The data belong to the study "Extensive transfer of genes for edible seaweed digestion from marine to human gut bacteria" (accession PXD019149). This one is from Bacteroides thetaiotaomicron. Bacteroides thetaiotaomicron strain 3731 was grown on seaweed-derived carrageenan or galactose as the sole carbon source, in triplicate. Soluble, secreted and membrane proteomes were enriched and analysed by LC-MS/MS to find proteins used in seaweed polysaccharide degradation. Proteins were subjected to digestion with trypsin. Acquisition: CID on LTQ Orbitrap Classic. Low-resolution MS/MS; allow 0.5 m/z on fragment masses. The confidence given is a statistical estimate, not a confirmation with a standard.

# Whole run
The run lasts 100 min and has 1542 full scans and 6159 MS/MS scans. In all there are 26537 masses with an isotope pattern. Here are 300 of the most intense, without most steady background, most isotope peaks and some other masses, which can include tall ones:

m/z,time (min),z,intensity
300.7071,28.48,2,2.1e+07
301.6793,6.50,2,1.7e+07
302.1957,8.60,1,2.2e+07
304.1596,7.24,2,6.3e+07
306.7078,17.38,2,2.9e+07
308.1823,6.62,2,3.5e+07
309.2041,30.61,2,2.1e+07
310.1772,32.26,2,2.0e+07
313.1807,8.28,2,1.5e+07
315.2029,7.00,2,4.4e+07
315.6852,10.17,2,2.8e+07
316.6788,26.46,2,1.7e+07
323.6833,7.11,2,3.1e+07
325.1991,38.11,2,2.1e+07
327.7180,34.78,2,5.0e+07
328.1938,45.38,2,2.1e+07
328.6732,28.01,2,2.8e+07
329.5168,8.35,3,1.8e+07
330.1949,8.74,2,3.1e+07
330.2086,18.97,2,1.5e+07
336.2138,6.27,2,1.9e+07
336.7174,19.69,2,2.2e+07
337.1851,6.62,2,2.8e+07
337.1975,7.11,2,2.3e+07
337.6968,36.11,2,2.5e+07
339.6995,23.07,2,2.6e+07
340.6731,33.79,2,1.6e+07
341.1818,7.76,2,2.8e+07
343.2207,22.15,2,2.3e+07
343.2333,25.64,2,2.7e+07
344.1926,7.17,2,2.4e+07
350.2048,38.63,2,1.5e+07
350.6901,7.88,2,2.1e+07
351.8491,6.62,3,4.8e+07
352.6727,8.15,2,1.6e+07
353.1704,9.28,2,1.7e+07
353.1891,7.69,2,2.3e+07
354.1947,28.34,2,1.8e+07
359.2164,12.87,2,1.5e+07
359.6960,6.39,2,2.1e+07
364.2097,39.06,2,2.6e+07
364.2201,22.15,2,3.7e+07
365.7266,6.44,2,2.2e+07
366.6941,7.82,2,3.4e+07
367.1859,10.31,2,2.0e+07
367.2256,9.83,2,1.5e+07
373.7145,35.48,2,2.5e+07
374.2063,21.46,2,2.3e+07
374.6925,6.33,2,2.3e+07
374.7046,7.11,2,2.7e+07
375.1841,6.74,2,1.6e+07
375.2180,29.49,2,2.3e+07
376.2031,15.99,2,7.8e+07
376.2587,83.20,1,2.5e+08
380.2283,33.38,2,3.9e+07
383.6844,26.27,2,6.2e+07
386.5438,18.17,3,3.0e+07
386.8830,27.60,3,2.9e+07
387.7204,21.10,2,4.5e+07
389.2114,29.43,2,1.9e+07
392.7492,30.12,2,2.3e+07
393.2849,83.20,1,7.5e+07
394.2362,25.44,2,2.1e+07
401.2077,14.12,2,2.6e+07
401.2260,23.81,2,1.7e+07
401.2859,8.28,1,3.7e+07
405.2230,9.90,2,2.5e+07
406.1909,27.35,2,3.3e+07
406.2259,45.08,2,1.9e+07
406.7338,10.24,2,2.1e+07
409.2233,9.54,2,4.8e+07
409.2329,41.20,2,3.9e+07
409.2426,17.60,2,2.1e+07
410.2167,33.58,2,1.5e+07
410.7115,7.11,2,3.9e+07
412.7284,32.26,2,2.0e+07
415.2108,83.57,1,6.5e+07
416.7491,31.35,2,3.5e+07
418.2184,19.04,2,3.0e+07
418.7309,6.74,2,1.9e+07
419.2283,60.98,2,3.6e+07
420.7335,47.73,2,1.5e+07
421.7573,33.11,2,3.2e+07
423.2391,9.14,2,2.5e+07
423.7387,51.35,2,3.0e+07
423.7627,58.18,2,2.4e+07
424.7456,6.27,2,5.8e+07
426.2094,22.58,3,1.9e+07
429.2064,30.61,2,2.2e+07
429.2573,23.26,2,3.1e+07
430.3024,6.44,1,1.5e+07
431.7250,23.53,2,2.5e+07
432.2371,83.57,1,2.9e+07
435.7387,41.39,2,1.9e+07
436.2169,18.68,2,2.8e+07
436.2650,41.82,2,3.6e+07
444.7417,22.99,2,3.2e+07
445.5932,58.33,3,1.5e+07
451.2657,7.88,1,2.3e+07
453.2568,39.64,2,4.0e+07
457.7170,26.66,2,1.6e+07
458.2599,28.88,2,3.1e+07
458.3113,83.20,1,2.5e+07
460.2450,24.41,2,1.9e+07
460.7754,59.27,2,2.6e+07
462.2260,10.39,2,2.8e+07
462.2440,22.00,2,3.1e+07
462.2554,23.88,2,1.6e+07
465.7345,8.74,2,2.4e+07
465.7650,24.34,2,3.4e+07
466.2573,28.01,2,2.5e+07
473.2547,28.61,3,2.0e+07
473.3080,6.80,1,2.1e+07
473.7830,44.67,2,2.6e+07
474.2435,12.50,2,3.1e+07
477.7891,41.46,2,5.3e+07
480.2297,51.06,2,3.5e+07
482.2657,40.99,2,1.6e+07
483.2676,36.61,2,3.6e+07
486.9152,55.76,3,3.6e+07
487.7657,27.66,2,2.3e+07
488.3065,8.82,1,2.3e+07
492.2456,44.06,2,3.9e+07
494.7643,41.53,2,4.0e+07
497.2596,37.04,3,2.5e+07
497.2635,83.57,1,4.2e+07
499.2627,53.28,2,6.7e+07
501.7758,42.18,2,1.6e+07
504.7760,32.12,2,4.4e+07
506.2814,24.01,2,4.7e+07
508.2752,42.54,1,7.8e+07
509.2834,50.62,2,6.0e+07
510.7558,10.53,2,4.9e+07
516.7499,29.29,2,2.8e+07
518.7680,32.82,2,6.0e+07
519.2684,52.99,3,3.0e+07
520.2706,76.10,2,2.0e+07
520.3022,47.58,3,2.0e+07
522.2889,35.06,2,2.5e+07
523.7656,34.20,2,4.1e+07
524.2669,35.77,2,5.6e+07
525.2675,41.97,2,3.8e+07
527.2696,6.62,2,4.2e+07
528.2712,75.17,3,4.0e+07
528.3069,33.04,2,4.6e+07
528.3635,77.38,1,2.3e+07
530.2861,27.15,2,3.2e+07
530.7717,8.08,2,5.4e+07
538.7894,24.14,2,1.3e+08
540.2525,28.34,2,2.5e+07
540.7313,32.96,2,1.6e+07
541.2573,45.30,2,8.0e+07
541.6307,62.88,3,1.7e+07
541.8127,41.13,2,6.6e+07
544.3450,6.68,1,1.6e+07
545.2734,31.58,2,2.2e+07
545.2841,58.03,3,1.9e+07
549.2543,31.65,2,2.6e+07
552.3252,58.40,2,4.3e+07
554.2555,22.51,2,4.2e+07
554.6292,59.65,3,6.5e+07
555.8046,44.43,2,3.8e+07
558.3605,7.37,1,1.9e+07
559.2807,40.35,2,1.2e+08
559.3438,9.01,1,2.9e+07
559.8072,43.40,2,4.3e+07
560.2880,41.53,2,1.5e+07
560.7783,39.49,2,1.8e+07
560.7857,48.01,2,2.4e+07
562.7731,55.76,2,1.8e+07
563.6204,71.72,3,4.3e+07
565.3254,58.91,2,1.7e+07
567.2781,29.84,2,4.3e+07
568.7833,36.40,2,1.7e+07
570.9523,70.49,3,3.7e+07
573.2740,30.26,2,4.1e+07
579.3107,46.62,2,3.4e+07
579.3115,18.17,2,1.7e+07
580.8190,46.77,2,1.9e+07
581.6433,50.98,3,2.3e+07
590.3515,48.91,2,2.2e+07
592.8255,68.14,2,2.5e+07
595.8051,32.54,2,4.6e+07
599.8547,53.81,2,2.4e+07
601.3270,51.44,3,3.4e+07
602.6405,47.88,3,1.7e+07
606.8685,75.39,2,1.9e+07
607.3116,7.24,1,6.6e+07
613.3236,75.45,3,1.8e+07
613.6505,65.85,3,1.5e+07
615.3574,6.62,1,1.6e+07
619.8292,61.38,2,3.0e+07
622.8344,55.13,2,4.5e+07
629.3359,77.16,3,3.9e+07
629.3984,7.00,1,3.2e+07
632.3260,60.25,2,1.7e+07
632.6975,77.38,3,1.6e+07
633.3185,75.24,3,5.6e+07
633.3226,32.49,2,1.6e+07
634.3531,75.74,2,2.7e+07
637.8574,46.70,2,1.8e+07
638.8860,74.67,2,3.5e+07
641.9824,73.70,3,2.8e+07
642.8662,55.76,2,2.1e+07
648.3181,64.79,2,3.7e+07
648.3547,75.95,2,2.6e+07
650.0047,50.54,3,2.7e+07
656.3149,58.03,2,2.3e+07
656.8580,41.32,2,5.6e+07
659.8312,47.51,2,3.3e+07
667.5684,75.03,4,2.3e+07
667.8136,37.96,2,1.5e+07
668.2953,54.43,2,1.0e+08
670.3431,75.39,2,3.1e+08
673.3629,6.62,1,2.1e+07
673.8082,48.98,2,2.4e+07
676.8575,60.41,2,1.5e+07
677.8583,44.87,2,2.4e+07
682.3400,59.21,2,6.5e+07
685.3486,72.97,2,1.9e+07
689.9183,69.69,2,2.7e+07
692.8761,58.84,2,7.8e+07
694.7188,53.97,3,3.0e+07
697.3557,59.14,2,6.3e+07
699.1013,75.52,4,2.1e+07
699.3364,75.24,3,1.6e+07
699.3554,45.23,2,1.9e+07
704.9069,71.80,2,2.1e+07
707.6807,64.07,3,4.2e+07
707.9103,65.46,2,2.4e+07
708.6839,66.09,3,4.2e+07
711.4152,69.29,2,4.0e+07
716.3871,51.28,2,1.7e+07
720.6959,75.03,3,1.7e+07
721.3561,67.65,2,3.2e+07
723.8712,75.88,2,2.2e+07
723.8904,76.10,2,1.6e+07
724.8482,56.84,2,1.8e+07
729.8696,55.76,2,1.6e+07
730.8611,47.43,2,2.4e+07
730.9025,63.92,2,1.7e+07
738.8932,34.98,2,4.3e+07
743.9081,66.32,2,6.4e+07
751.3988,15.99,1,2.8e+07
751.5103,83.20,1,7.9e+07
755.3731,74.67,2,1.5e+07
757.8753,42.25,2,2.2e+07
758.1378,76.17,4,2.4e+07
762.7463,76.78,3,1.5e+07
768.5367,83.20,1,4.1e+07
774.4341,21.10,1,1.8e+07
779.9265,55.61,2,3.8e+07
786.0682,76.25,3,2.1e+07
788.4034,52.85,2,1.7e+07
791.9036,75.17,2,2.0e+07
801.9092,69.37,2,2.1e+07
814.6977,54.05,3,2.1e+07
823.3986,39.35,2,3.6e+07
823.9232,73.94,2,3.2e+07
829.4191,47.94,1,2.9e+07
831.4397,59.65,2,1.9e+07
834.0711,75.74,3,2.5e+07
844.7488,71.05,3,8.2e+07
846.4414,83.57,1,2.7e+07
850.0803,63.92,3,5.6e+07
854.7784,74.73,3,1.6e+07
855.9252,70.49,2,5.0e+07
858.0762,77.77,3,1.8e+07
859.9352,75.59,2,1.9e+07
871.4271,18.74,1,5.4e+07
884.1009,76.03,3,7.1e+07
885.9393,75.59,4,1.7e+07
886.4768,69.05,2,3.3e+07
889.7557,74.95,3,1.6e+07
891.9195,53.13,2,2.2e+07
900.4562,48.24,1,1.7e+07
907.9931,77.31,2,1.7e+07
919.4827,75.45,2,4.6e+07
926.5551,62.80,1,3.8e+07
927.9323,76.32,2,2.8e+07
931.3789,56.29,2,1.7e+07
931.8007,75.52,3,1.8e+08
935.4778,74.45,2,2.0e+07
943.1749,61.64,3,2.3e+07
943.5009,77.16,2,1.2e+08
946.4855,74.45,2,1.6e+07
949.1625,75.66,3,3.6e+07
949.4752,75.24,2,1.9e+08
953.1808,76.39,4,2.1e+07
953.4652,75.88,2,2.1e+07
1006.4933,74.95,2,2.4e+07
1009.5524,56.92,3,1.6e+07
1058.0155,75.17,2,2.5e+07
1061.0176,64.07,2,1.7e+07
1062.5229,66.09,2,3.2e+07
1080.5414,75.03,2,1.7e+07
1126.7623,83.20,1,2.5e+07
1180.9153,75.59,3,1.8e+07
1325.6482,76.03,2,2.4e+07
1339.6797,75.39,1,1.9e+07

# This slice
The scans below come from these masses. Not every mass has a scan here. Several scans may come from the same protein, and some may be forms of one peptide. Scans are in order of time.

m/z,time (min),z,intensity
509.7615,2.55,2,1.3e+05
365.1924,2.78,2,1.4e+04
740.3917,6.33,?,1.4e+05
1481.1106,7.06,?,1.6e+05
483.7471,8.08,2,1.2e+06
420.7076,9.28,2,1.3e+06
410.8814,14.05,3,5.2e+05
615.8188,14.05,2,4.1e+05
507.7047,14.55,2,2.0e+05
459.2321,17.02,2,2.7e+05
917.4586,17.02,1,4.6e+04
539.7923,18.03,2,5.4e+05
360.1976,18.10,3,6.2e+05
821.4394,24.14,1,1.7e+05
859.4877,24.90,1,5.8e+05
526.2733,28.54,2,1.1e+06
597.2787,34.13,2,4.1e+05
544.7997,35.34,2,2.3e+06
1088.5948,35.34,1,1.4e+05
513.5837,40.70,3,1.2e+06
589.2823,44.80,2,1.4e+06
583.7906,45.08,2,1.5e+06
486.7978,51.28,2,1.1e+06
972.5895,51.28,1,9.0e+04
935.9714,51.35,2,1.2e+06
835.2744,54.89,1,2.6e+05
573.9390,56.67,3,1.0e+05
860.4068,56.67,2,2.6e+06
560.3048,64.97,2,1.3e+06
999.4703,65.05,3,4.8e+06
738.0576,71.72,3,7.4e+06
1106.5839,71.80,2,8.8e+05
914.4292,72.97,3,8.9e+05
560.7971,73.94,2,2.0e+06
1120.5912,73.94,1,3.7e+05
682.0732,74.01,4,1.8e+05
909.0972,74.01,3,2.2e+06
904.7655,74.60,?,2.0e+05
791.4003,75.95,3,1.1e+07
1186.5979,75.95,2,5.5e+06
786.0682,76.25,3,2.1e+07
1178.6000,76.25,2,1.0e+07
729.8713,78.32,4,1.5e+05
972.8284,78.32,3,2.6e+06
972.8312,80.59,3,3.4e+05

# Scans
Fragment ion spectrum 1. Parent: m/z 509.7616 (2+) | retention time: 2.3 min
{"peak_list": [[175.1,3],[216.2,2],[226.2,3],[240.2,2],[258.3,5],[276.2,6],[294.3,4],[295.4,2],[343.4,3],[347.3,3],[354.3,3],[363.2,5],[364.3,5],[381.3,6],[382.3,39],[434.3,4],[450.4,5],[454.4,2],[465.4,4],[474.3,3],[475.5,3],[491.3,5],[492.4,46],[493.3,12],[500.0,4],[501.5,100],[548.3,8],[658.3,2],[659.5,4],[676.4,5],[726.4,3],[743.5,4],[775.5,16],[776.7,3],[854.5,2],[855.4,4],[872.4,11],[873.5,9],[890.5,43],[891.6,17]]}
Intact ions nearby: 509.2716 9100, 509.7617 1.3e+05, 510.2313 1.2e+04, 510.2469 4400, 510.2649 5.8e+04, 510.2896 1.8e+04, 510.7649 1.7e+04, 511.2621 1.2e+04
Possible sequences: {"KDVQNSAEK": "99%"}
Marked peaks:
ion	m/z
y2	276.2
y3	347.3
y4	434.3
y5	548.3
y6	676.4
y7	775.5
y8	890.5
b3	343.4
b7	743.5
b8	872.4
y2-H2O	258.3
y6-H2O	658.3
b2-H2O	226.2
b4-NH3	454.4
b7-NH3	726.4
b8-H2O	854.5
b8-NH3	855.4
a2	216.2
y7 M+1	776.7
y8 M+1	891.6

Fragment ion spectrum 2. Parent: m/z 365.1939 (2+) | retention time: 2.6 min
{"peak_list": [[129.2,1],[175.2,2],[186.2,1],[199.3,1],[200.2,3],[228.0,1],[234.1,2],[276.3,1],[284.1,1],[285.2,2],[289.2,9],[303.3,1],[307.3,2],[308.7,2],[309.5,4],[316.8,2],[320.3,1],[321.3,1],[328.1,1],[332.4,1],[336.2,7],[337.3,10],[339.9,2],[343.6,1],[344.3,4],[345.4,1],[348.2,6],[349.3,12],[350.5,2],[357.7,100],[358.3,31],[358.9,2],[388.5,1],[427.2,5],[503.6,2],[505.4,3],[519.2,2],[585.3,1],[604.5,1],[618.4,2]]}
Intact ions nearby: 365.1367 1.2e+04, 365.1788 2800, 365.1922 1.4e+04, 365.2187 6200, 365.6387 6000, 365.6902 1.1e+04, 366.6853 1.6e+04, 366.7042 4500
Possible sequences: not identified

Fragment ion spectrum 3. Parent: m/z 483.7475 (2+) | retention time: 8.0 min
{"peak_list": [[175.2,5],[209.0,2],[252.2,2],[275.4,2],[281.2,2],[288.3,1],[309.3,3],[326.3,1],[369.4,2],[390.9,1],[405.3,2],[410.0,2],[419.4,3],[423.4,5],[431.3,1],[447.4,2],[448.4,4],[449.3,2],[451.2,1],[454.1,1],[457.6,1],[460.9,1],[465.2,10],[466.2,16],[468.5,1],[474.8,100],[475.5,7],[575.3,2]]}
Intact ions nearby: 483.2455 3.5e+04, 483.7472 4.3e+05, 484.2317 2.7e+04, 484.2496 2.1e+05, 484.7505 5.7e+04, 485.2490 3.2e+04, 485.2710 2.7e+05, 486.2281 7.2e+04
Possible sequences: {"EGYNEVKK": "99%"}
Marked peaks:
ion	m/z
y2	275.4
y5++	309.3
y7++	419.4
b5-H2O	575.3
prec-H2O++	474.8

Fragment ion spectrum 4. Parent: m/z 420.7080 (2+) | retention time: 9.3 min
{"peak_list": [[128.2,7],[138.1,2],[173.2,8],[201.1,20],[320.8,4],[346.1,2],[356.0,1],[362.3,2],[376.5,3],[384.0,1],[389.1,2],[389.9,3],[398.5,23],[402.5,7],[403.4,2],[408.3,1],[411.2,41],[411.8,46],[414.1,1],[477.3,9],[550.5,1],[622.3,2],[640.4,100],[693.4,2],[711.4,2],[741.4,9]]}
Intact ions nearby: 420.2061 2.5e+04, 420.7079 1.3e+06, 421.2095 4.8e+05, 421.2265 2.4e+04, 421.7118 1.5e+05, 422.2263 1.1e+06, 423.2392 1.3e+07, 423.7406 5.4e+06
Possible sequences: {"EAYSKDK": "75%"}
Marked peaks:
ion	m/z
y4	477.3
y5	640.4
y5++	320.8
y6	711.4
b2	201.1
y5-H2O	622.3
y6-H2O	693.4
b3-H2O	346.1
a2	173.2
prec-H2O++	411.8

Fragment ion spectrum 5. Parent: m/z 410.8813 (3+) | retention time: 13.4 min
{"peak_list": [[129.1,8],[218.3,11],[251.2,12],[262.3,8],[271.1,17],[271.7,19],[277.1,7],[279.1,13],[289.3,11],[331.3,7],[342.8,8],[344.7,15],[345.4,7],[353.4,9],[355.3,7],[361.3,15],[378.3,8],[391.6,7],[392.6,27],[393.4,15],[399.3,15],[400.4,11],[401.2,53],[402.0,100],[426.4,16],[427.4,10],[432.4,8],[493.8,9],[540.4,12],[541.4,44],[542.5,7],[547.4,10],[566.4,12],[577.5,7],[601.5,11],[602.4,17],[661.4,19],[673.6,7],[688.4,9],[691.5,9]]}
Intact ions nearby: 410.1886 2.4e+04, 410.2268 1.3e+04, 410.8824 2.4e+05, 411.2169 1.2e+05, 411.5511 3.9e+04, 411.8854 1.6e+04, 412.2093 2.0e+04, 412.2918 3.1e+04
Possible sequences: {"VKENVNDAVDK": "99%"}
Marked peaks:
ion	m/z
y2	262.3
y3	361.3
y4	432.4
y5	547.4
y6	661.4
y6++	331.3
y10++	566.4
b6++	342.8
y1-H2O	129.1

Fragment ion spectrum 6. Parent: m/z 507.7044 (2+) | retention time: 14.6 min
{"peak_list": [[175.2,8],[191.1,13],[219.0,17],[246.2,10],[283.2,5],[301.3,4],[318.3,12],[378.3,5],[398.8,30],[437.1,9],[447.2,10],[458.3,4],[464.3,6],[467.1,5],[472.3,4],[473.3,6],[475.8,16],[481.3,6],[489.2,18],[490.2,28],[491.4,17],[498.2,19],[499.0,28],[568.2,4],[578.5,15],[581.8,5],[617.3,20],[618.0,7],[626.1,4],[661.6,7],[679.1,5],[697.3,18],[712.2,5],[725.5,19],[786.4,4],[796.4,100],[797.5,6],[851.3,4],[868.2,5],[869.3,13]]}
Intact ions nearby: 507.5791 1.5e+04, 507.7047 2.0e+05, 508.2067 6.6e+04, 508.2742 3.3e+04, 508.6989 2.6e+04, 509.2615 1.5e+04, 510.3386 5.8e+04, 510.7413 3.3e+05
Possible sequences: {"SMAM(ox)MEGNK": "98%"}
Marked peaks:
ion	m/z
y3	318.3
y4	447.2
y5	578.5
y6	725.5
y7	796.4
y7++	398.8
y8++	464.3
b2	219.0
b4	437.1
b5	568.2
b6	697.3
b8	868.2
y3-NH3	301.3
b6-H2O	679.1
b8-NH3	851.3
a2	191.1
prec-H2O++	499.0
y7 M+1	797.5

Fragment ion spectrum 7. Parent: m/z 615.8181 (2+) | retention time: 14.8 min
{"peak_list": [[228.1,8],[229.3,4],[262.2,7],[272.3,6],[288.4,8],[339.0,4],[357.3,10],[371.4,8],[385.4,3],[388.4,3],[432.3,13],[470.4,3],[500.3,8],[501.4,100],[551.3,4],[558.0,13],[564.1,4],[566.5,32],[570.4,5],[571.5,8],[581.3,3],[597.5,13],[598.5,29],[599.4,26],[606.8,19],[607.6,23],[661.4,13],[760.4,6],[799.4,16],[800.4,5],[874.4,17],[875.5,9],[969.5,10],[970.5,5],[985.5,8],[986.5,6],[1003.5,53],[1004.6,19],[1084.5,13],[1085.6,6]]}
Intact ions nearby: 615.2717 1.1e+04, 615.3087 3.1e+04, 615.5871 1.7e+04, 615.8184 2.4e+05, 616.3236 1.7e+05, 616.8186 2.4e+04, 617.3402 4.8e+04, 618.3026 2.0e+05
Same neutral mass as scan 5, in a different charge state. Shared peaks include that scan's y2, y4, y6 and y10++.
Possible sequences: {"VKENVNDAVDK": "99%"}
Marked peaks:
ion	m/z
y2	262.2
y4	432.3
y6	661.4
y7	760.4
y8	874.4
y9	1003.5
y10++	566.5
b2	228.1
b3	357.3
b5	570.4
b7	799.4
b9	969.5
b10	1084.5
y9-H2O	985.5
prec-H2O++	606.8
prec-NH3++	607.6
b7 M+1	800.4
y8 M+1	875.5
b9 M+1	970.5
y9 M+1	1004.6
b10 M+1	1085.6

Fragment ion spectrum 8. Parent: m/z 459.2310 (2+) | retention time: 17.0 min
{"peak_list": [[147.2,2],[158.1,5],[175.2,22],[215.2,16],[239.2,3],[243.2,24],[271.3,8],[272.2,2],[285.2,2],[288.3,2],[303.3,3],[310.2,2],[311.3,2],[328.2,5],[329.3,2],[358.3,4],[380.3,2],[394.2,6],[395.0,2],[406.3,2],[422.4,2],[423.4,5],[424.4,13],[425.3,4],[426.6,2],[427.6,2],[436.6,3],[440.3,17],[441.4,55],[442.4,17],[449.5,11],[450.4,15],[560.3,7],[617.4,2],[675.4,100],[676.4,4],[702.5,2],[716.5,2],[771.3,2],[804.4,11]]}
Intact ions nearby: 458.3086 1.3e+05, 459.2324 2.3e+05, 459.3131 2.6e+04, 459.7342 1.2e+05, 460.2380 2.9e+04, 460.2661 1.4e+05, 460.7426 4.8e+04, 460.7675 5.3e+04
Possible sequences: {"IEDGADAVK": "95%"}
Marked peaks:
ion	m/z
y1	147.2
y6	560.3
y7	675.4
y8	804.4
b2	243.2
b3	358.3
b8	771.3
a2	215.2
prec-H2O++	450.4
y7 M+1	676.4

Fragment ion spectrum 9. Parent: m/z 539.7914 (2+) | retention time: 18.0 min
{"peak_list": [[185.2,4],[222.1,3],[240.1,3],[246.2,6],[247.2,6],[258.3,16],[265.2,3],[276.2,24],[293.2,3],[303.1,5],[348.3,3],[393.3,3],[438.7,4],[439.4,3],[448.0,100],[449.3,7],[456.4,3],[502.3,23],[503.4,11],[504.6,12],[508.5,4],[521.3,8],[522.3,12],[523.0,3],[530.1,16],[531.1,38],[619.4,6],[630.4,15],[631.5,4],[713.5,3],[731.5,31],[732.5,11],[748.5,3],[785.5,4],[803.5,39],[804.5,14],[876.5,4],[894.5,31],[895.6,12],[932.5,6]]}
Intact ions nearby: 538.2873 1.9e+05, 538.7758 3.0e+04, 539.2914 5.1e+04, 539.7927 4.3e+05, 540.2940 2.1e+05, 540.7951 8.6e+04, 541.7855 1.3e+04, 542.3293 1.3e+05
Possible sequences: {"ALYTKPEEK": "99%"}
Marked peaks:
ion	m/z
y2	276.2
y4	502.3
y5	630.4
y6	731.5
y7	894.5
y7++	448.0
y8++	504.6
b2	185.2
b3	348.3
b4	449.3
b7	803.5
b8	932.5
y6-H2O	713.5
y7-H2O	876.5
b7-H2O	785.5
prec-H2O++	531.1
y5 M+1	631.5
y6 M+1	732.5
b7 M+1	804.5
y7 M+1	895.6

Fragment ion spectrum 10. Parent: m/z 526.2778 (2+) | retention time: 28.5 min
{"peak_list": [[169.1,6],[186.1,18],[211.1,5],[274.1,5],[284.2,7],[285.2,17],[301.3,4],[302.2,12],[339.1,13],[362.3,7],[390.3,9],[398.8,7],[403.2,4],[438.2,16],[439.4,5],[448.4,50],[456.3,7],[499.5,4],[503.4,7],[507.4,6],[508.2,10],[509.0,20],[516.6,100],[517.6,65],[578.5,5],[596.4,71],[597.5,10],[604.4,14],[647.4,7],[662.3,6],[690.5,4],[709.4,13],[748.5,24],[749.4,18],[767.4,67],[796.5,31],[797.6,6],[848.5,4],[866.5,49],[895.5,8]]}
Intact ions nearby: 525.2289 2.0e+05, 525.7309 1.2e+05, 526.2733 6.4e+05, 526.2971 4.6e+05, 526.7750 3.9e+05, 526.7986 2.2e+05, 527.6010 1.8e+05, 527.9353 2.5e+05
Possible sequences: {"GQVYTLNEK": "90%"}
Marked peaks:
ion	m/z
y3	390.3
y4	503.4
y5	604.4
y6	767.4
y7	866.5
b2	186.1
b3	285.2
b4	448.4
b6	662.3
y7-H2O	848.5
b2-NH3	169.1
a7	748.5

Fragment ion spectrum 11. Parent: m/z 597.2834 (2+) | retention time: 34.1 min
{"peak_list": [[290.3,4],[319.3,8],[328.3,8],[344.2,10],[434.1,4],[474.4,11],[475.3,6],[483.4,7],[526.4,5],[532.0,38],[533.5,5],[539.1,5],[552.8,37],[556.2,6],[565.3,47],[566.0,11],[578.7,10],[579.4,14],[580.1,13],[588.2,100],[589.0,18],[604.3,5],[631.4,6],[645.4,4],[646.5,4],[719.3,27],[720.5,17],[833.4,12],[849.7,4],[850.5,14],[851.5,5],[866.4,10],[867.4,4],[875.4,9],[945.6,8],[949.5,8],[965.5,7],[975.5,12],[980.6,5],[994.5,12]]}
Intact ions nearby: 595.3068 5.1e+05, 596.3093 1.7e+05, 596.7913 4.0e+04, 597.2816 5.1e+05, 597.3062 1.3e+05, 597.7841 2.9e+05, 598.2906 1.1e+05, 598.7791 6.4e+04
Possible sequences: {"MPVM(ox)N(deam)GLDATK": "85%", "M(ox)PVMN(deam)GLDATK": "15%"}
Marked peaks, assuming the first:
ion	m/z
y3	319.3
y6	604.3
y7	719.3
y8	866.4
y9	965.5
y9++	483.4
y10++	532.0
b3	328.3
b8	875.4
y9-H2O++	474.4
prec-H2O++	588.2
y8 M+1	867.4

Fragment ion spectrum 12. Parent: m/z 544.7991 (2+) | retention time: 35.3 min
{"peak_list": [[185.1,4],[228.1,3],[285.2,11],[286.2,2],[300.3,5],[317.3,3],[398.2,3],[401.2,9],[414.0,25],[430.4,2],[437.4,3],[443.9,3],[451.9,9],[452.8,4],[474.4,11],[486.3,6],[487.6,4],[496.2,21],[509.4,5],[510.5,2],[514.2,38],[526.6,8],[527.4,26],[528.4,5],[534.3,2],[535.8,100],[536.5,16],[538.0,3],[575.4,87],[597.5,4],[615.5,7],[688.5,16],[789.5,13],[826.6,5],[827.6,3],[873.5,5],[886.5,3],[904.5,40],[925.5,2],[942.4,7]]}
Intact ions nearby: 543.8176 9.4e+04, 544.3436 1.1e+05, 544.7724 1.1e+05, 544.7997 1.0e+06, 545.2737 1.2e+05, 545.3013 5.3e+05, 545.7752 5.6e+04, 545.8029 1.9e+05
Possible sequences: {"ALDTITNNVK": "99%"}
Marked peaks:
ion	m/z
y4	474.4
y5	575.4
y6	688.5
y7	789.5
y8	904.5
y9++	509.4
b2	185.1
b3	300.3
b4	401.2
b5	514.2
b6	615.5
b9	942.4
y2-H2O	228.1
y8-H2O	886.5
b5-H2O	496.2
b6-H2O	597.5
b8-NH3	826.6
b9-NH3	925.5
a5	486.3
prec-H2O++	535.8
b8-NH3 M+1	827.6

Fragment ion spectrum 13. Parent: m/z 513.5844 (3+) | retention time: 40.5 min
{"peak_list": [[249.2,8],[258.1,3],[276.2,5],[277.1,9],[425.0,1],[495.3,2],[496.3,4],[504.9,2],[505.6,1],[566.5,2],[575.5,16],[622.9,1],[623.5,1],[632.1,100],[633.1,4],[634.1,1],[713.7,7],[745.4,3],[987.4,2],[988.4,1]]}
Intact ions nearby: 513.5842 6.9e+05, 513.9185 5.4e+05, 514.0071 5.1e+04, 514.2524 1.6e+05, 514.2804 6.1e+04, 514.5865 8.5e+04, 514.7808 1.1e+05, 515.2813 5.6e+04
Possible sequences: {"LYIEGDMTPKDEK": "90%"}
Marked peaks:
ion	m/z
y2	276.2
y10++	575.5
y11++	632.1
y12++	713.7
b2	277.1
y2-H2O	258.1
a2	249.2

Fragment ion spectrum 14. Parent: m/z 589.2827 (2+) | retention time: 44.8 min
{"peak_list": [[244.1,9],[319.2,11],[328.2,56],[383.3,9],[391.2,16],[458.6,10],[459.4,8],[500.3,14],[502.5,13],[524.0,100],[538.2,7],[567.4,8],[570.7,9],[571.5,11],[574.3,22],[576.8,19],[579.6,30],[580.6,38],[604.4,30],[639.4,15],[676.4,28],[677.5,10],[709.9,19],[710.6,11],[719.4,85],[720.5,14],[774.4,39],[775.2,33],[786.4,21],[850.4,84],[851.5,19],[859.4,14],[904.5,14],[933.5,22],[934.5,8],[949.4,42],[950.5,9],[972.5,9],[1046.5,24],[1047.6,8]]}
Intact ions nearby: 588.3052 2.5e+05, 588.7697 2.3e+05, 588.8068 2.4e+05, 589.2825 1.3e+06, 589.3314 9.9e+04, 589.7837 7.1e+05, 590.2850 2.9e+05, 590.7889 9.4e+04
Relative to scan 11, this peptide measures about 16.00 Da lighter. The peaks in common include scan 11's b3, y3, y6 and y7. Shifted by that mass, divided by the ion's charge: scan 11's b8 to 859.4, y8 to 850.4, y9 to 949.4, y10++ to 524.0.
Possible sequences: {"MPVMN(deam)GLDATK": "99%"}
Marked peaks:
ion	m/z
y3	319.2
y6	604.4
y7	719.4
y8	850.4
y9	949.4
y10	1046.5
y10++	524.0
b3	328.2
b5	574.3
b8	859.4
prec-H2O++	580.6
y7 M+1	720.5
y8 M+1	851.5
y9 M+1	950.5
y10 M+1	1047.6

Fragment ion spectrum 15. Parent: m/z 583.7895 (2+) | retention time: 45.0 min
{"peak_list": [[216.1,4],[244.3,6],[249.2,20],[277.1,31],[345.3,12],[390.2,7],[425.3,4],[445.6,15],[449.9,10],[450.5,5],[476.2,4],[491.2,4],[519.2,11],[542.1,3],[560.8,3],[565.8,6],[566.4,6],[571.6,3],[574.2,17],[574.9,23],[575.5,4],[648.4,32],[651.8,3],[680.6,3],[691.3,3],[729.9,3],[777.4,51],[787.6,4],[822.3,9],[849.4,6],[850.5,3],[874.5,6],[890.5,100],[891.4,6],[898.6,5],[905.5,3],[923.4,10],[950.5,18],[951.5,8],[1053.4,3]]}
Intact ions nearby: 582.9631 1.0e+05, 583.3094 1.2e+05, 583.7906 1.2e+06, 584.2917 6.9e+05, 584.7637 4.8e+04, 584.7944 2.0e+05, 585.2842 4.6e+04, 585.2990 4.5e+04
Possible sequences: {"LYIEGDMTPK": "99%"}
Marked peaks:
ion	m/z
y2	244.3
y3	345.3
y4	476.2
y6	648.4
y7	777.4
y8	890.5
y8++	445.6
y9	1053.4
b2	277.1
b3	390.2
b4	519.2
b6	691.3
b7	822.3
b8	923.4
y5-NH3	574.2
b8-H2O	905.5
a2	249.2
a4	491.2
prec-H2O++	574.9
y8 M+1	891.4

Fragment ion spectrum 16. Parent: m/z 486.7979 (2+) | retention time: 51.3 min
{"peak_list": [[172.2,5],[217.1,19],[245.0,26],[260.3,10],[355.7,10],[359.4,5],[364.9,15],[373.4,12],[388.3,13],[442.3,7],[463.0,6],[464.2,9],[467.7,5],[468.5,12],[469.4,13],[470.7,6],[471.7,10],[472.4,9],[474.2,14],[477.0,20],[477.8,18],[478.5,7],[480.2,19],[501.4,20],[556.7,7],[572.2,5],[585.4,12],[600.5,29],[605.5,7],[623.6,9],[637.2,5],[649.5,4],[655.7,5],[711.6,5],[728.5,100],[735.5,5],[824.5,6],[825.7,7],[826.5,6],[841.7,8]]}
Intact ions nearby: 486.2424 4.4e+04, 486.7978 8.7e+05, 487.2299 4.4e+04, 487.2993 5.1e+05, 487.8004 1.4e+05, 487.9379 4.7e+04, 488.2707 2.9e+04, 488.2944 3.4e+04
Possible sequences: {"MIQVIQLK": "99%"}
Marked peaks:
ion	m/z
y2	260.3
y3	388.3
y4	501.4
y5	600.5
y6	728.5
y6++	364.9
y7	841.7
b3	373.4
b4	472.4
b5	585.4
b7	826.5
y6-NH3	711.6
y7-NH3	824.5
a2	217.1

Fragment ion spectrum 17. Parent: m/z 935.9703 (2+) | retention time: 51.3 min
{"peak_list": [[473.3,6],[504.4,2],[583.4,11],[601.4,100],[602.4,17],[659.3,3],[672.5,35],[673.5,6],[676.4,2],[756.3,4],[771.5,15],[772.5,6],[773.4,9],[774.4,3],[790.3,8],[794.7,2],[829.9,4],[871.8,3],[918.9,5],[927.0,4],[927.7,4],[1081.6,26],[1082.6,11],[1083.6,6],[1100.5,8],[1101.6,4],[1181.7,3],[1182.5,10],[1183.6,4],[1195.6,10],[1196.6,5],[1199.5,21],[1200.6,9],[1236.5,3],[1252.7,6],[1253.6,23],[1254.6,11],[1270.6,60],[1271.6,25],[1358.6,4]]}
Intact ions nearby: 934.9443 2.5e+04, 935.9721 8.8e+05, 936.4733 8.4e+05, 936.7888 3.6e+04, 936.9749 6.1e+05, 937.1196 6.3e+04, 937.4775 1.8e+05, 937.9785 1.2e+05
Possible sequences: {"VLANDYNPNVVAPPEMK": "99%"}
Marked peaks:
ion	m/z
y4	504.4
y5	601.4
y6	672.5
y7	771.5
y10	1081.6
y11	1195.6
y12	1358.6
y15++	829.9
b6	676.4
b7	790.3
b10	1100.5
b11	1199.5
b12	1270.6
b6-NH3	659.3
b7-NH3	773.4
b11-H2O	1181.7
b11-NH3	1182.5
b12-H2O	1252.7
b12-NH3	1253.6
prec-H2O++	927.0
y5 M+1	602.4
y6 M+1	673.5
y7 M+1	772.5
b7-NH3 M+1	774.4
y10 M+1	1082.6
b10 M+1	1101.6
b11-NH3 M+1	1183.6
y11 M+1	1196.6
b11 M+1	1200.6
b12-NH3 M+1	1254.6
b12 M+1	1271.6

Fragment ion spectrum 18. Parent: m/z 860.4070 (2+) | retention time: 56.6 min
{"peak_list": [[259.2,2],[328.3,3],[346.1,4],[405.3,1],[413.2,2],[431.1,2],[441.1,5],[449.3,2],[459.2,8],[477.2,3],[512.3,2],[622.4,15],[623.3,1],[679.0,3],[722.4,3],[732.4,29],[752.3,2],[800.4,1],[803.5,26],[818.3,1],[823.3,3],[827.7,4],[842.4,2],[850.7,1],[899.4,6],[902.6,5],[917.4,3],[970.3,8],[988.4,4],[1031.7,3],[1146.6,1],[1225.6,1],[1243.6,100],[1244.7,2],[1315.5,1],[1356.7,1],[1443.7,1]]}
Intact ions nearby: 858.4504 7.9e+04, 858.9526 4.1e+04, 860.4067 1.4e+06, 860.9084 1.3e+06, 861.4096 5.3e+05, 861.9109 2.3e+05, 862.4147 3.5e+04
Possible sequences: {"EFSIPDEVAPTETER": "99%"}
Marked peaks:
ion	m/z
y3	405.3
y6	732.4
y7	803.5
y8	902.6
y9	1031.7
y11	1243.6
y11++	622.4
y12++	679.0
y13++	722.4
b4	477.2
b7	818.3
b8	917.4
b9	988.4
y11-H2O	1225.6
b2-H2O	259.2
b3-H2O	346.1
b4-H2O	459.2
b7-H2O	800.4
b8-H2O	899.4
b9-H2O	970.3
y11 M+1	1244.7

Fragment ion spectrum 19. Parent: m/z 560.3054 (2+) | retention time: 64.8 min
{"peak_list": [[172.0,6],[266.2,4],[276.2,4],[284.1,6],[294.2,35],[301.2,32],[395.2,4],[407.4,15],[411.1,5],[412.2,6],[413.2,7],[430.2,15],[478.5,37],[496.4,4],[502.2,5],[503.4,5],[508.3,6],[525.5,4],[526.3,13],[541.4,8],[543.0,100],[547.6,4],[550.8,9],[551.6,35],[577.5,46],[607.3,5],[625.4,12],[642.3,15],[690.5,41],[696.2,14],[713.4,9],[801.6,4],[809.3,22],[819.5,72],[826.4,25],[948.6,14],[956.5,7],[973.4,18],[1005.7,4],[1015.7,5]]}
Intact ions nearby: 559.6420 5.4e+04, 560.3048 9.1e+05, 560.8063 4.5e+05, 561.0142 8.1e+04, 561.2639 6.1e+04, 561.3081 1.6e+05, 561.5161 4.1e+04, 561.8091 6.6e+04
Possible sequences: {"NGEEIVALFK": "99%"}
Marked peaks:
ion	m/z
y2	294.2
y3	407.4
y4	478.5
y5	577.5
y6	690.5
y7	819.5
y8	948.6
y9	1005.7
y9++	503.4
b2	172.0
b3	301.2
b4	430.2
b6	642.3
b7	713.4
b8	826.4
b9	973.4
y2-H2O	276.2
y7-H2O	801.6
b3-NH3	284.1
b4-H2O	412.2
b4-NH3	413.2
b5-H2O	525.5
b5-NH3	526.3
b6-NH3	625.4
b7-NH3	696.2
b8-NH3	809.3
b9-NH3	956.5
prec-H2O++	551.6

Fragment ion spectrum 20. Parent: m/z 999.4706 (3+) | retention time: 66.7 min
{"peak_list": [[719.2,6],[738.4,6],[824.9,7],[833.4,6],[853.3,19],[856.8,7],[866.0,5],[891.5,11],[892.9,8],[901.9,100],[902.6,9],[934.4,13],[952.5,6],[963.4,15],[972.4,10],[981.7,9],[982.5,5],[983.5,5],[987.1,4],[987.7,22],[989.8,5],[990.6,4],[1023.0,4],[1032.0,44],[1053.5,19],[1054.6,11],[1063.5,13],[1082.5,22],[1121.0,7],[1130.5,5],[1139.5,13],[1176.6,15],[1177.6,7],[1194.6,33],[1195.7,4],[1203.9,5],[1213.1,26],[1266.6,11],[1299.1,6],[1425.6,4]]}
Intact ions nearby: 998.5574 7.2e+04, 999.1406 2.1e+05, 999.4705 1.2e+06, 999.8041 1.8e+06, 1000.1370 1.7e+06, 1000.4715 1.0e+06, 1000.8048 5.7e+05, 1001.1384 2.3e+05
Possible sequences: not identified

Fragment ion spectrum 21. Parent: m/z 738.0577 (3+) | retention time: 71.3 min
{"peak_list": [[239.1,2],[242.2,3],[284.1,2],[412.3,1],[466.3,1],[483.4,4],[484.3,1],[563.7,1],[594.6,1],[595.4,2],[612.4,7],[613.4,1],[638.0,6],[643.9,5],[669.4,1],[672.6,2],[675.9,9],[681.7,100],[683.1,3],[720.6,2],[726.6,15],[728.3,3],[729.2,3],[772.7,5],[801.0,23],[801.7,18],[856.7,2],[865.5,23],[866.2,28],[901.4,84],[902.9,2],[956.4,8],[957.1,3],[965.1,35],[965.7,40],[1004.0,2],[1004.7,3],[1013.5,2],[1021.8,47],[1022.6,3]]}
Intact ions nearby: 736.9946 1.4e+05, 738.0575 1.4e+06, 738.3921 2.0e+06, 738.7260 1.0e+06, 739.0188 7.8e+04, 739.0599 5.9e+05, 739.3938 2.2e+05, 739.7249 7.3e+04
Possible sequences: {"GILQAEGAEIINEENWGLKK": "90%"}
Marked peaks:
ion	m/z
y13++	772.7
y14++	801.0
y15++	865.5
y16++	901.4
y17++	965.1
y17+++	643.9
y18++	1021.8
y18+++	681.7
b5	483.4
b5++	242.2
b6	612.4
y17-H2O++ or y17-NH3++	956.4
b5 M+1	484.3

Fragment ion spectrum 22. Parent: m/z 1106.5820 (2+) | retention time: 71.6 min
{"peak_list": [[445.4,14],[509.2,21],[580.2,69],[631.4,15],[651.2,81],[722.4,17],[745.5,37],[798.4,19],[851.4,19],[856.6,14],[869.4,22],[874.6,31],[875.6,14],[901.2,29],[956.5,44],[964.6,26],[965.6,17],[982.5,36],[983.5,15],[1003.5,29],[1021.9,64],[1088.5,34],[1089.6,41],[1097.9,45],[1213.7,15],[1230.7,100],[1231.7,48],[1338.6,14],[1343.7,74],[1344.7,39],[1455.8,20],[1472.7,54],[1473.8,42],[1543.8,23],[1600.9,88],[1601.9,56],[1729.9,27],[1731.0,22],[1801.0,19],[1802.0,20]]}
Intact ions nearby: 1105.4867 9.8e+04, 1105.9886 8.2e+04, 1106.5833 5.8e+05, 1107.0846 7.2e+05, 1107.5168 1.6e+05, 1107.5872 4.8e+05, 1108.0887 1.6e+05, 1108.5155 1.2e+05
Possible sequences: {"GILQAEGAEIINEENWGLKK": "99%"}
Marked peaks:
ion	m/z
y4	445.4
y5	631.4
y6	745.5
y7	874.6
y8	1003.5
y10	1230.7
y11	1343.7
y12	1472.7
y13	1543.8
y14	1600.9
y15	1729.9
y16	1801.0
y16++	901.2
y18++	1021.9
b9	869.4
b10	982.5
b13	1338.6
y10-NH3	1213.7
b8-H2O	722.4
b9-H2O	851.4
y7-H2O or y15-H2O++	856.6
prec-H2O++	1097.9
y7 M+1	875.6
b10 M+1	983.5
y10 M+1	1231.7
y11 M+1	1344.7
y12 M+1	1473.8
y14 M+1	1601.9
y15 M+1	1731.0
y16 M+1	1802.0

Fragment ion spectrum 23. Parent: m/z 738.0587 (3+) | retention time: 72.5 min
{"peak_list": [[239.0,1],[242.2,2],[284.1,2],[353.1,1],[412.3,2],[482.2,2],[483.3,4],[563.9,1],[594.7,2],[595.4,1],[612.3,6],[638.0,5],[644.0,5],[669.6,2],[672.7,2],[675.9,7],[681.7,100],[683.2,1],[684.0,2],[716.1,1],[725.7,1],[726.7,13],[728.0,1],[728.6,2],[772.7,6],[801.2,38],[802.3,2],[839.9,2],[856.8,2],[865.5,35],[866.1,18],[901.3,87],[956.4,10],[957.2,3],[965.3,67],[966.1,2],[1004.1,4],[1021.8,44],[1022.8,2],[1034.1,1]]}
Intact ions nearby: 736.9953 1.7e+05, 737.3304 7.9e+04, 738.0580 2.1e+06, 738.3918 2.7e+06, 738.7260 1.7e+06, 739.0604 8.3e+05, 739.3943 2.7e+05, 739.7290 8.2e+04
Same precursor as scan 21. Shared peaks include scan 21's y13++, y14++, y15++, y16++, y17++, y17+++, y18++ and y18+++.
Possible sequences: {"GILQAEGAEIINEENWGLKK": "90%"}
Marked peaks:
ion	m/z
y11++	672.7
y13++	772.7
y14++	801.2
y15++	865.5
y16++	901.3
y17++	965.3
y17+++	644.0
y18++	1021.8
y18+++	681.7
b5	483.3
b6	612.3
y17-H2O++ or y17-NH3++	956.4

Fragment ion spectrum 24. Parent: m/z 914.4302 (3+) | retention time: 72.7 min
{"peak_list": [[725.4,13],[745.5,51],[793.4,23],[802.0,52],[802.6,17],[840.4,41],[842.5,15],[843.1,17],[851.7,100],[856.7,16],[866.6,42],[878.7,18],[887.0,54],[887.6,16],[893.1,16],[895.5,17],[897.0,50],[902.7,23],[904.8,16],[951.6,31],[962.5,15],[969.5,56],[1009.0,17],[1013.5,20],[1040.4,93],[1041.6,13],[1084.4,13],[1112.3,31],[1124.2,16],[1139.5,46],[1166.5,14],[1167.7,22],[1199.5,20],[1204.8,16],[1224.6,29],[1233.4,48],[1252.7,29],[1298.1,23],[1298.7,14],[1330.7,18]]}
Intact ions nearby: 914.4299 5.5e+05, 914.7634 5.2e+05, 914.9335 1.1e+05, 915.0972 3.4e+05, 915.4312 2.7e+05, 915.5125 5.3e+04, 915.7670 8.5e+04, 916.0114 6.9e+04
Possible sequences: {"M(ox)EGGQTNEFRPLILVAEDDDSNFK": "99%"}
Marked peaks:
ion	m/z
y6	725.4
y7	840.4
y8	969.5
y9	1040.4
y10	1139.5
y11	1252.7
y15++	866.6
y19++	1112.3
y21++	1204.8
y22++	1233.4
b10	1166.5
b13++	745.5
b14++	802.0
b15++	851.7
b16++	887.0
b17++	951.6
b18++	1009.0
b20++	1124.2
b15-H2O++	842.5
b23++ or y23++	1298.1
y9 M+1	1041.6

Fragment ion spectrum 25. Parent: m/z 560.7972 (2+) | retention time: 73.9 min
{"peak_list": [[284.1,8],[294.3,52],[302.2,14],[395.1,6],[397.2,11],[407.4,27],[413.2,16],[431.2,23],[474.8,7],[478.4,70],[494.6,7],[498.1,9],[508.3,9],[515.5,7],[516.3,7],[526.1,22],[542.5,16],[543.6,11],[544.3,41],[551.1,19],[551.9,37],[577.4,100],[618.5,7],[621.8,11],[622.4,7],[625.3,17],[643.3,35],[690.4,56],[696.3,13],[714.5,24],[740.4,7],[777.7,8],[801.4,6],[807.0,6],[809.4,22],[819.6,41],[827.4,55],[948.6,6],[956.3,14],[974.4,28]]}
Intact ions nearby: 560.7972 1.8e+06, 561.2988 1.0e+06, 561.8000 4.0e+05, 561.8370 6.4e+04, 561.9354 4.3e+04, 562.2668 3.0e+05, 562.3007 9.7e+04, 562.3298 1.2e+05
Relative to scan 19, this peptide measures about 0.98 Da heavier. Shared peaks include that scan's y2, y3, y4, y5, y6, y7 and y8.
Possible sequences: {"N(deam)GEEIVALFK": "99%"}
Marked peaks:
ion	m/z
y2	294.3
y3	407.4
y4	478.4
y5	577.4
y6	690.4
y7	819.6
y8	948.6
y8++	474.8
b3	302.2
b4	431.2
b5	544.3
b6	643.3
b7	714.5
b8	827.4
b9	974.4
y7-H2O	801.4
b3-H2O	284.1
b4-H2O	413.2
b6-H2O	625.3
b7-H2O	696.3
b8-H2O	809.4
a5	516.3
prec-H2O++	551.9

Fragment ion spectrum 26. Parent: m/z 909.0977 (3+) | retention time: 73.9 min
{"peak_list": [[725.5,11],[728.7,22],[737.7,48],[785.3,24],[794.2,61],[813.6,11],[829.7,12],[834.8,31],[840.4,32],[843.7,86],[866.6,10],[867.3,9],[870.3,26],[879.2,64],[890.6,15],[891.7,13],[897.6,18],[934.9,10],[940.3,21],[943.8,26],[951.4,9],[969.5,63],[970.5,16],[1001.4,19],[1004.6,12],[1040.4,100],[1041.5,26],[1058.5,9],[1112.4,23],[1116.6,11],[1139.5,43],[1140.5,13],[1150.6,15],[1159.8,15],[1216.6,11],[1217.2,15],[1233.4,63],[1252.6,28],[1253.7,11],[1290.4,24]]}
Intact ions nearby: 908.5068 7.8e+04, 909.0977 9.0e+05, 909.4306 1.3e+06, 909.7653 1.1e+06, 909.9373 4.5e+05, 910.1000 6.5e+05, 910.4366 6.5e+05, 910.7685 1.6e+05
Relative to scan 24, this peptide measures about 16.00 Da lighter. Recurring here: that scan's y7, y8, y9, y10, y11, y15++, y19++ and y22++. Shifted by that mass, divided by the ion's charge: scan 24's b10 to 1150.6, b13++ to 737.7, b14++ to 794.2, b15++ to 843.7, b16++ to 879.2.
Possible sequences: {"MEGGQTNEFRPLILVAEDDDSNFK": "99%"}
Marked peaks:
ion	m/z
y6	725.5
y7	840.4
y8	969.5
y9	1040.4
y10	1139.5
y11	1252.6
y15++	866.6
y16++	940.3
y17++	1004.6
y19++	1112.4
y22++	1233.4
b10	1150.6
b13++	737.7
b14++	794.2
b15++	843.7
b16++	879.2
b17++	943.8
b18++	1001.4
b19++	1058.5
b21++	1159.8
b22++	1216.6
b23++	1290.4
y8-H2O	951.4
y8 M+1	970.5
y9 M+1	1041.5
y10 M+1	1140.5
y11 M+1	1253.7

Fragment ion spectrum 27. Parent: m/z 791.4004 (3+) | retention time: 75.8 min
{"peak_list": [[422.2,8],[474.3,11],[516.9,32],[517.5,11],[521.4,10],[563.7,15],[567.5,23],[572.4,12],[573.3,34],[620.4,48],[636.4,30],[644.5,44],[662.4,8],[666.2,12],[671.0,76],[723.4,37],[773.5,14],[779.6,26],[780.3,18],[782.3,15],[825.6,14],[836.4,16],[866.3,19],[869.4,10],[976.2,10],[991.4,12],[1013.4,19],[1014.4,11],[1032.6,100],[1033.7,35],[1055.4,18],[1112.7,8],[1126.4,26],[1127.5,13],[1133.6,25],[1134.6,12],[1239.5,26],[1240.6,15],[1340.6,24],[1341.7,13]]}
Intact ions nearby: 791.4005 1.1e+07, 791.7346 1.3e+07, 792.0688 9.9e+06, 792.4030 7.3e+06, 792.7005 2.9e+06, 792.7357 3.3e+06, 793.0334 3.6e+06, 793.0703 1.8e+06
Possible sequences: {"MNQYETVFILTPVLSDVQM(ox)K": "99%"}
Marked peaks:
ion	m/z
y3	422.2
y4	521.4
y5	636.4
y6	723.4
y7	836.4
y9	1032.6
y9++	516.9
y10	1133.6
y10++	567.5
b5	666.2
b7	866.3
b8	1013.4
b9	1126.4
b10	1239.5
b10++	620.4
b11	1340.6
b11++	671.0
b14++	825.6
b15++	869.4
b17++	976.2
b8 M+1	1014.4
y9 M+1	1033.7
b9 M+1	1127.5
y10 M+1	1134.6
b10 M+1	1240.6
b11 M+1	1341.7

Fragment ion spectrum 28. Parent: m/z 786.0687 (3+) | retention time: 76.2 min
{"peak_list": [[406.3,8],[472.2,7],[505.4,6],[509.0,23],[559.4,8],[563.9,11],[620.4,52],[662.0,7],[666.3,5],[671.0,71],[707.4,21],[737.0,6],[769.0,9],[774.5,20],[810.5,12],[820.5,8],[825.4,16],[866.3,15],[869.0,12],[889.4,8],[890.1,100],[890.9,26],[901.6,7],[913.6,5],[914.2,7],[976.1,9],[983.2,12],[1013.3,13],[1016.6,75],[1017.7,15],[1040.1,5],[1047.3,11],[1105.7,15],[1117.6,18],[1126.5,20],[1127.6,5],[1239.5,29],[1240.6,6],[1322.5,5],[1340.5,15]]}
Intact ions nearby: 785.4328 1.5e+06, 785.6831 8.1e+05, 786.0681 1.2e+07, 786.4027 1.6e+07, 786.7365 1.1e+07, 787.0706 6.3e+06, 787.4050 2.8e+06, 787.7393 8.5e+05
Against scan 27, the neutral mass is about 16.00 Da lighter. The peaks in common include scan 27's b8, b9, b10, b11, b11++, b14++, b15++ and b17++. Shifted by that mass: that scan's y3 to 406.3, y4 to 505.4, y6 to 707.4, y7 to 820.5, y9 to 1016.6.
Possible sequences: {"MNQYETVFILTPVLSDVQMK": "99%"}
Marked peaks:
ion	m/z
y3	406.3
y4	505.4
y6	707.4
y7	820.5
y9	1016.6
y9++	509.0
y10	1117.6
y10++	559.4
b5	666.3
b7	866.3
b8	1013.3
b9	1126.5
b9++	563.9
b10	1239.5
b11	1340.5
b11++	671.0
b13++	769.0
b14++	825.4
b15++	869.0
b17++	976.1
b18++	1040.1
b19++	1105.7
y13-H2O++	737.0
y17-H2O++	983.2
y18-H2O++	1047.3
b11-H2O++	662.0
y5 or b10++	620.4
y9 M+1	1017.7
b9 M+1	1127.6
b10 M+1	1240.6

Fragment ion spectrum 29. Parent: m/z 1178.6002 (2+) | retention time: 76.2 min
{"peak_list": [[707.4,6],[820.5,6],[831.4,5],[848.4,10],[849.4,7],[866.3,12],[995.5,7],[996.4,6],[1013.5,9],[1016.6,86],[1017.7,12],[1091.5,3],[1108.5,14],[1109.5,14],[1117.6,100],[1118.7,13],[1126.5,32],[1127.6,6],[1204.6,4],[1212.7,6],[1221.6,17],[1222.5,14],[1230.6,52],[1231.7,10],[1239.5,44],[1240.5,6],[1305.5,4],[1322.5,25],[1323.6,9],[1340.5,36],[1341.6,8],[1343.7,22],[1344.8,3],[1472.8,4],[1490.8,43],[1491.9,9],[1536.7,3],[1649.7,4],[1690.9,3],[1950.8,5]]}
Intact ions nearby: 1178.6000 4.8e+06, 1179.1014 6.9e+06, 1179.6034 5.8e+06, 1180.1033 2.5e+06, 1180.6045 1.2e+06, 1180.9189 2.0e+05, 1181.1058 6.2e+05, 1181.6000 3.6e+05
Same neutral mass as scan 28, in a different charge state and at about the same time. The peaks in common include scan 28's b8, b9, b10, b11, y6, y7, y9 and y10.
Possible sequences: {"MNQYETVFILTPVLSDVQMK": "90%"}
Marked peaks:
ion	m/z
y6	707.4
y7	820.5
y9	1016.6
y10	1117.6
y11	1230.6
y12	1343.7
y13	1490.8
y15	1690.9
b7	866.3
b8	1013.5
b9	1126.5
b10	1239.5
b11	1340.5
b13	1536.7
b14	1649.7
y11-H2O	1212.7
y13-H2O	1472.8
b7-H2O	848.4
b8-H2O	995.5
b9-H2O	1108.5
b9-NH3	1109.5
b10-H2O	1221.6
b11-H2O	1322.5
y9 M+1	1017.7
y10 M+1	1118.7
b9 M+1	1127.6
y11 M+1	1231.7
b10 M+1	1240.5
b11 M+1	1341.6
y12 M+1	1344.8
y13 M+1	1491.9

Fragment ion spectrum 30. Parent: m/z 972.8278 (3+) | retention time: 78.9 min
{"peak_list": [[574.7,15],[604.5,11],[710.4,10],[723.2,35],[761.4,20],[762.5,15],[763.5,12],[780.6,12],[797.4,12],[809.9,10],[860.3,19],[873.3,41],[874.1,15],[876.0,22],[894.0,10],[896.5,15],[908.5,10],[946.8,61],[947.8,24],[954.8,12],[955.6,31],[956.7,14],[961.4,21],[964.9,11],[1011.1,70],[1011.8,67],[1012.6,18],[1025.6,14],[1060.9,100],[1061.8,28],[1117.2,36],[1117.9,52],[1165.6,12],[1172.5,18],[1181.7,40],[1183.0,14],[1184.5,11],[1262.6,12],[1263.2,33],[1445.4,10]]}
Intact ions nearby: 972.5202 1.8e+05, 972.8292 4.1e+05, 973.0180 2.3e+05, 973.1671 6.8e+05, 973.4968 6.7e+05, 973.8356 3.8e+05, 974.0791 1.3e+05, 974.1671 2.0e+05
Possible sequences: {"STGFYQLVEFNADPTVIDKLELNFR": "90%"}
Marked peaks:
ion	m/z
y12++	723.2
y13++	780.6
y15++	873.3
y16++	946.8
y17++	1011.1
y18++	1060.9
y19++	1117.2
y21++	1262.6
b7	797.4
b8	896.5
b9	1025.6
b10	1172.5
b21++	1184.5

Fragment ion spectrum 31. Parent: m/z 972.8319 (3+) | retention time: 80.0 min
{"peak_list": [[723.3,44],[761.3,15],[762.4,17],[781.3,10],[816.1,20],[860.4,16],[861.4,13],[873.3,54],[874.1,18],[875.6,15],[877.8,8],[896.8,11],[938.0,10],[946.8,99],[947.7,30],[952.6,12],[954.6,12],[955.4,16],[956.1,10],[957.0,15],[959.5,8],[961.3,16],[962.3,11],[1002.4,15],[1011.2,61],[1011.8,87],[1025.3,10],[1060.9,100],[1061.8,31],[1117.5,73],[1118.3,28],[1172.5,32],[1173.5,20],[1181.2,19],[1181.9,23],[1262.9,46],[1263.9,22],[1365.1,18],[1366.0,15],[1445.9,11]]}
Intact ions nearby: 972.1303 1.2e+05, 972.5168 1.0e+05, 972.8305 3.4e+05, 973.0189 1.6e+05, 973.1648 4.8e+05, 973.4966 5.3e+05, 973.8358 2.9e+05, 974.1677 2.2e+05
Same precursor as scan 30. Recurring here: that scan's b10, y12++, y15++, y16++, y17++, y18++, y19++ and y21++.
Possible sequences: {"STGFYQLVEFNADPTVIDKLELNFR": "90%"}
Marked peaks:
ion	m/z
y12++	723.3
y14++	816.1
y15++	873.3
y16++	946.8
y17++	1011.2
y18++	1060.9
y19++	1117.5
y20++	1181.2
y21++	1262.9
y23++	1365.1
b9	1025.3
b10	1172.5
b10 M+1	1173.5

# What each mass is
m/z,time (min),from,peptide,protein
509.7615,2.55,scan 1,KDVQNSAEK,YtxH domain-containing protein (A0A0P0EWX8)
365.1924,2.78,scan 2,unlabelled,-
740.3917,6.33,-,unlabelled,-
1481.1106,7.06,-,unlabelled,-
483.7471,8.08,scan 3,EGYNEVKK,YtxH domain-containing protein (A0A0P0EWX8)
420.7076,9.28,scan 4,EAYSKDK (uncertain),-
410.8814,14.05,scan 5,VKENVNDAVDK,YtxH domain-containing protein (A0A0P0EWX8)
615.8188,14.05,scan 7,VKENVNDAVDK,YtxH domain-containing protein (A0A0P0EWX8)
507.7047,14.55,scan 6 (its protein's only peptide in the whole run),SMAM(ox)MEGNK,DUF975 family protein (A0A7J5JUP2) (rests on one peptide)
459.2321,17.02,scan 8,IEDGADAVK,YtxH domain-containing protein (A0A0P0EWX8)
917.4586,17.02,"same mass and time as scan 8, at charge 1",IEDGADAVK,YtxH domain-containing protein (A0A0P0EWX8)
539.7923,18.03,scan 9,ALYTKPEEK,DUF5053 domain-containing protein (A0A139JUN9)
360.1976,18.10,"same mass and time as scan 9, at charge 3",ALYTKPEEK,DUF5053 domain-containing protein (A0A139JUN9)
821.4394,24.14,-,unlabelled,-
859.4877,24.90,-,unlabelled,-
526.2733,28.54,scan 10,GQVYTLNEK,DUF5053 domain-containing protein (A0A139JUN9)
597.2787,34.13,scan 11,MPVM(ox)N(deam)GLDATK (site uncertain),Response regulator (A0A0N7I9N5)
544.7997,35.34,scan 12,ALDTITNNVK,DUF5053 domain-containing protein (A0A139JUN9)
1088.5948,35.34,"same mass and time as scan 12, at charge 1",ALDTITNNVK,DUF5053 domain-containing protein (A0A139JUN9)
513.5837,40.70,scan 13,LYIEGDMTPKDEK,DUF1573 domain-containing protein (A0A0P0FFV4)
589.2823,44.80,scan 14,MPVMN(deam)GLDATK,Response regulator (A0A0N7I9N5)
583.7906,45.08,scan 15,LYIEGDMTPK,DUF1573 domain-containing protein (A0A0P0FFV4)
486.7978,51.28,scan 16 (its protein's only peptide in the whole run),MIQVIQLK,N-acetyltransferase domain-containing protein (A0A0P0EV81) (rests on one peptide)
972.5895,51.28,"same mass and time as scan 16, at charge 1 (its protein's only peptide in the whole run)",MIQVIQLK,N-acetyltransferase domain-containing protein (A0A0P0EV81) (rests on one peptide)
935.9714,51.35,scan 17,VLANDYNPNVVAPPEMK,ParB/RepB/Spo0J family partition protein (A0A0P0ESL3)
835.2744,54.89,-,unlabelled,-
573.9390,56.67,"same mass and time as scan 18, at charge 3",EFSIPDEVAPTETER,ParB/RepB/Spo0J family partition protein (A0A0P0ESL3)
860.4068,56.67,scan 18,EFSIPDEVAPTETER,ParB/RepB/Spo0J family partition protein (A0A0P0ESL3)
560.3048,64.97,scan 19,NGEEIVALFK,Response regulator (A0A0N7I9N5)
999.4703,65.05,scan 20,unlabelled,-
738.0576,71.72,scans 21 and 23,GILQAEGAEIINEENWGLKK,rpsF
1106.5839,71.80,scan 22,GILQAEGAEIINEENWGLKK,rpsF
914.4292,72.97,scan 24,M(ox)EGGQTNEFRPLILVAEDDDSNFK,Response regulator (A0A0N7I9N5)
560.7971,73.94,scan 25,N(deam)GEEIVALFK,Response regulator (A0A0N7I9N5)
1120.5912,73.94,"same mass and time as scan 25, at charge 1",N(deam)GEEIVALFK,Response regulator (A0A0N7I9N5)
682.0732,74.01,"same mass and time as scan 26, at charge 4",MEGGQTNEFRPLILVAEDDDSNFK,Response regulator (A0A0N7I9N5)
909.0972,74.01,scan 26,MEGGQTNEFRPLILVAEDDDSNFK,Response regulator (A0A0N7I9N5)
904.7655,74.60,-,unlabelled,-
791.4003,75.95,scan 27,MNQYETVFILTPVLSDVQM(ox)K,rpsF
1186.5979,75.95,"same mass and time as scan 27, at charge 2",MNQYETVFILTPVLSDVQM(ox)K,rpsF
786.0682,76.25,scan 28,MNQYETVFILTPVLSDVQMK,rpsF
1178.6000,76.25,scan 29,MNQYETVFILTPVLSDVQMK,rpsF
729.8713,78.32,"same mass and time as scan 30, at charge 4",STGFYQLVEFNADPTVIDKLELNFR,rpsF
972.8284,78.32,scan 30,STGFYQLVEFNADPTVIDKLELNFR,rpsF
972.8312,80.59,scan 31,STGFYQLVEFNADPTVIDKLELNFR,rpsF

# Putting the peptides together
- Scans 1, 3, 5, 7 and 8: 4 peptides of YtxH domain-containing protein (BatF92_02310, A0A0P0EWX8). These scans cover residues 36-46, 51-59, 67-75 and 82-89 of its 96 residues.
- Scans 9, 10 and 12: 3 peptides of DUF5053 domain-containing protein (GAN75_03015, A0A139JUN9). These scans cover residues 28-36, 46-55 and 102-110 of its 132 residues.
- Scans 11, 14, 19, 24, 25 and 26: 3 peptides of Response regulator (barA_2, A0A0N7I9N5). These scans cover residues 1-24, 41-50 and 65-75 of its 132 residues.
- Scans 13 and 15: 2 peptides of DUF1573 domain-containing protein (BatF92_19370, A0A0P0FFV4). These scans cover residues 119-131 of its 131 residues.
- Scans 17 and 18: 2 peptides of ParB/RepB/Spo0J family partition protein (BatF92_19680, A0A0P0ESL3). These scans cover residues 19-35 and 163-177 of its 180 residues.
- Scans 21, 22, 23, 27, 28, 29, 30 and 31: 3 peptides of Small ribosomal subunit protein bS6 (rpsF, Q8A5S5). These scans cover residues 1-20, 28-47 and 56-80 of its 114 residues.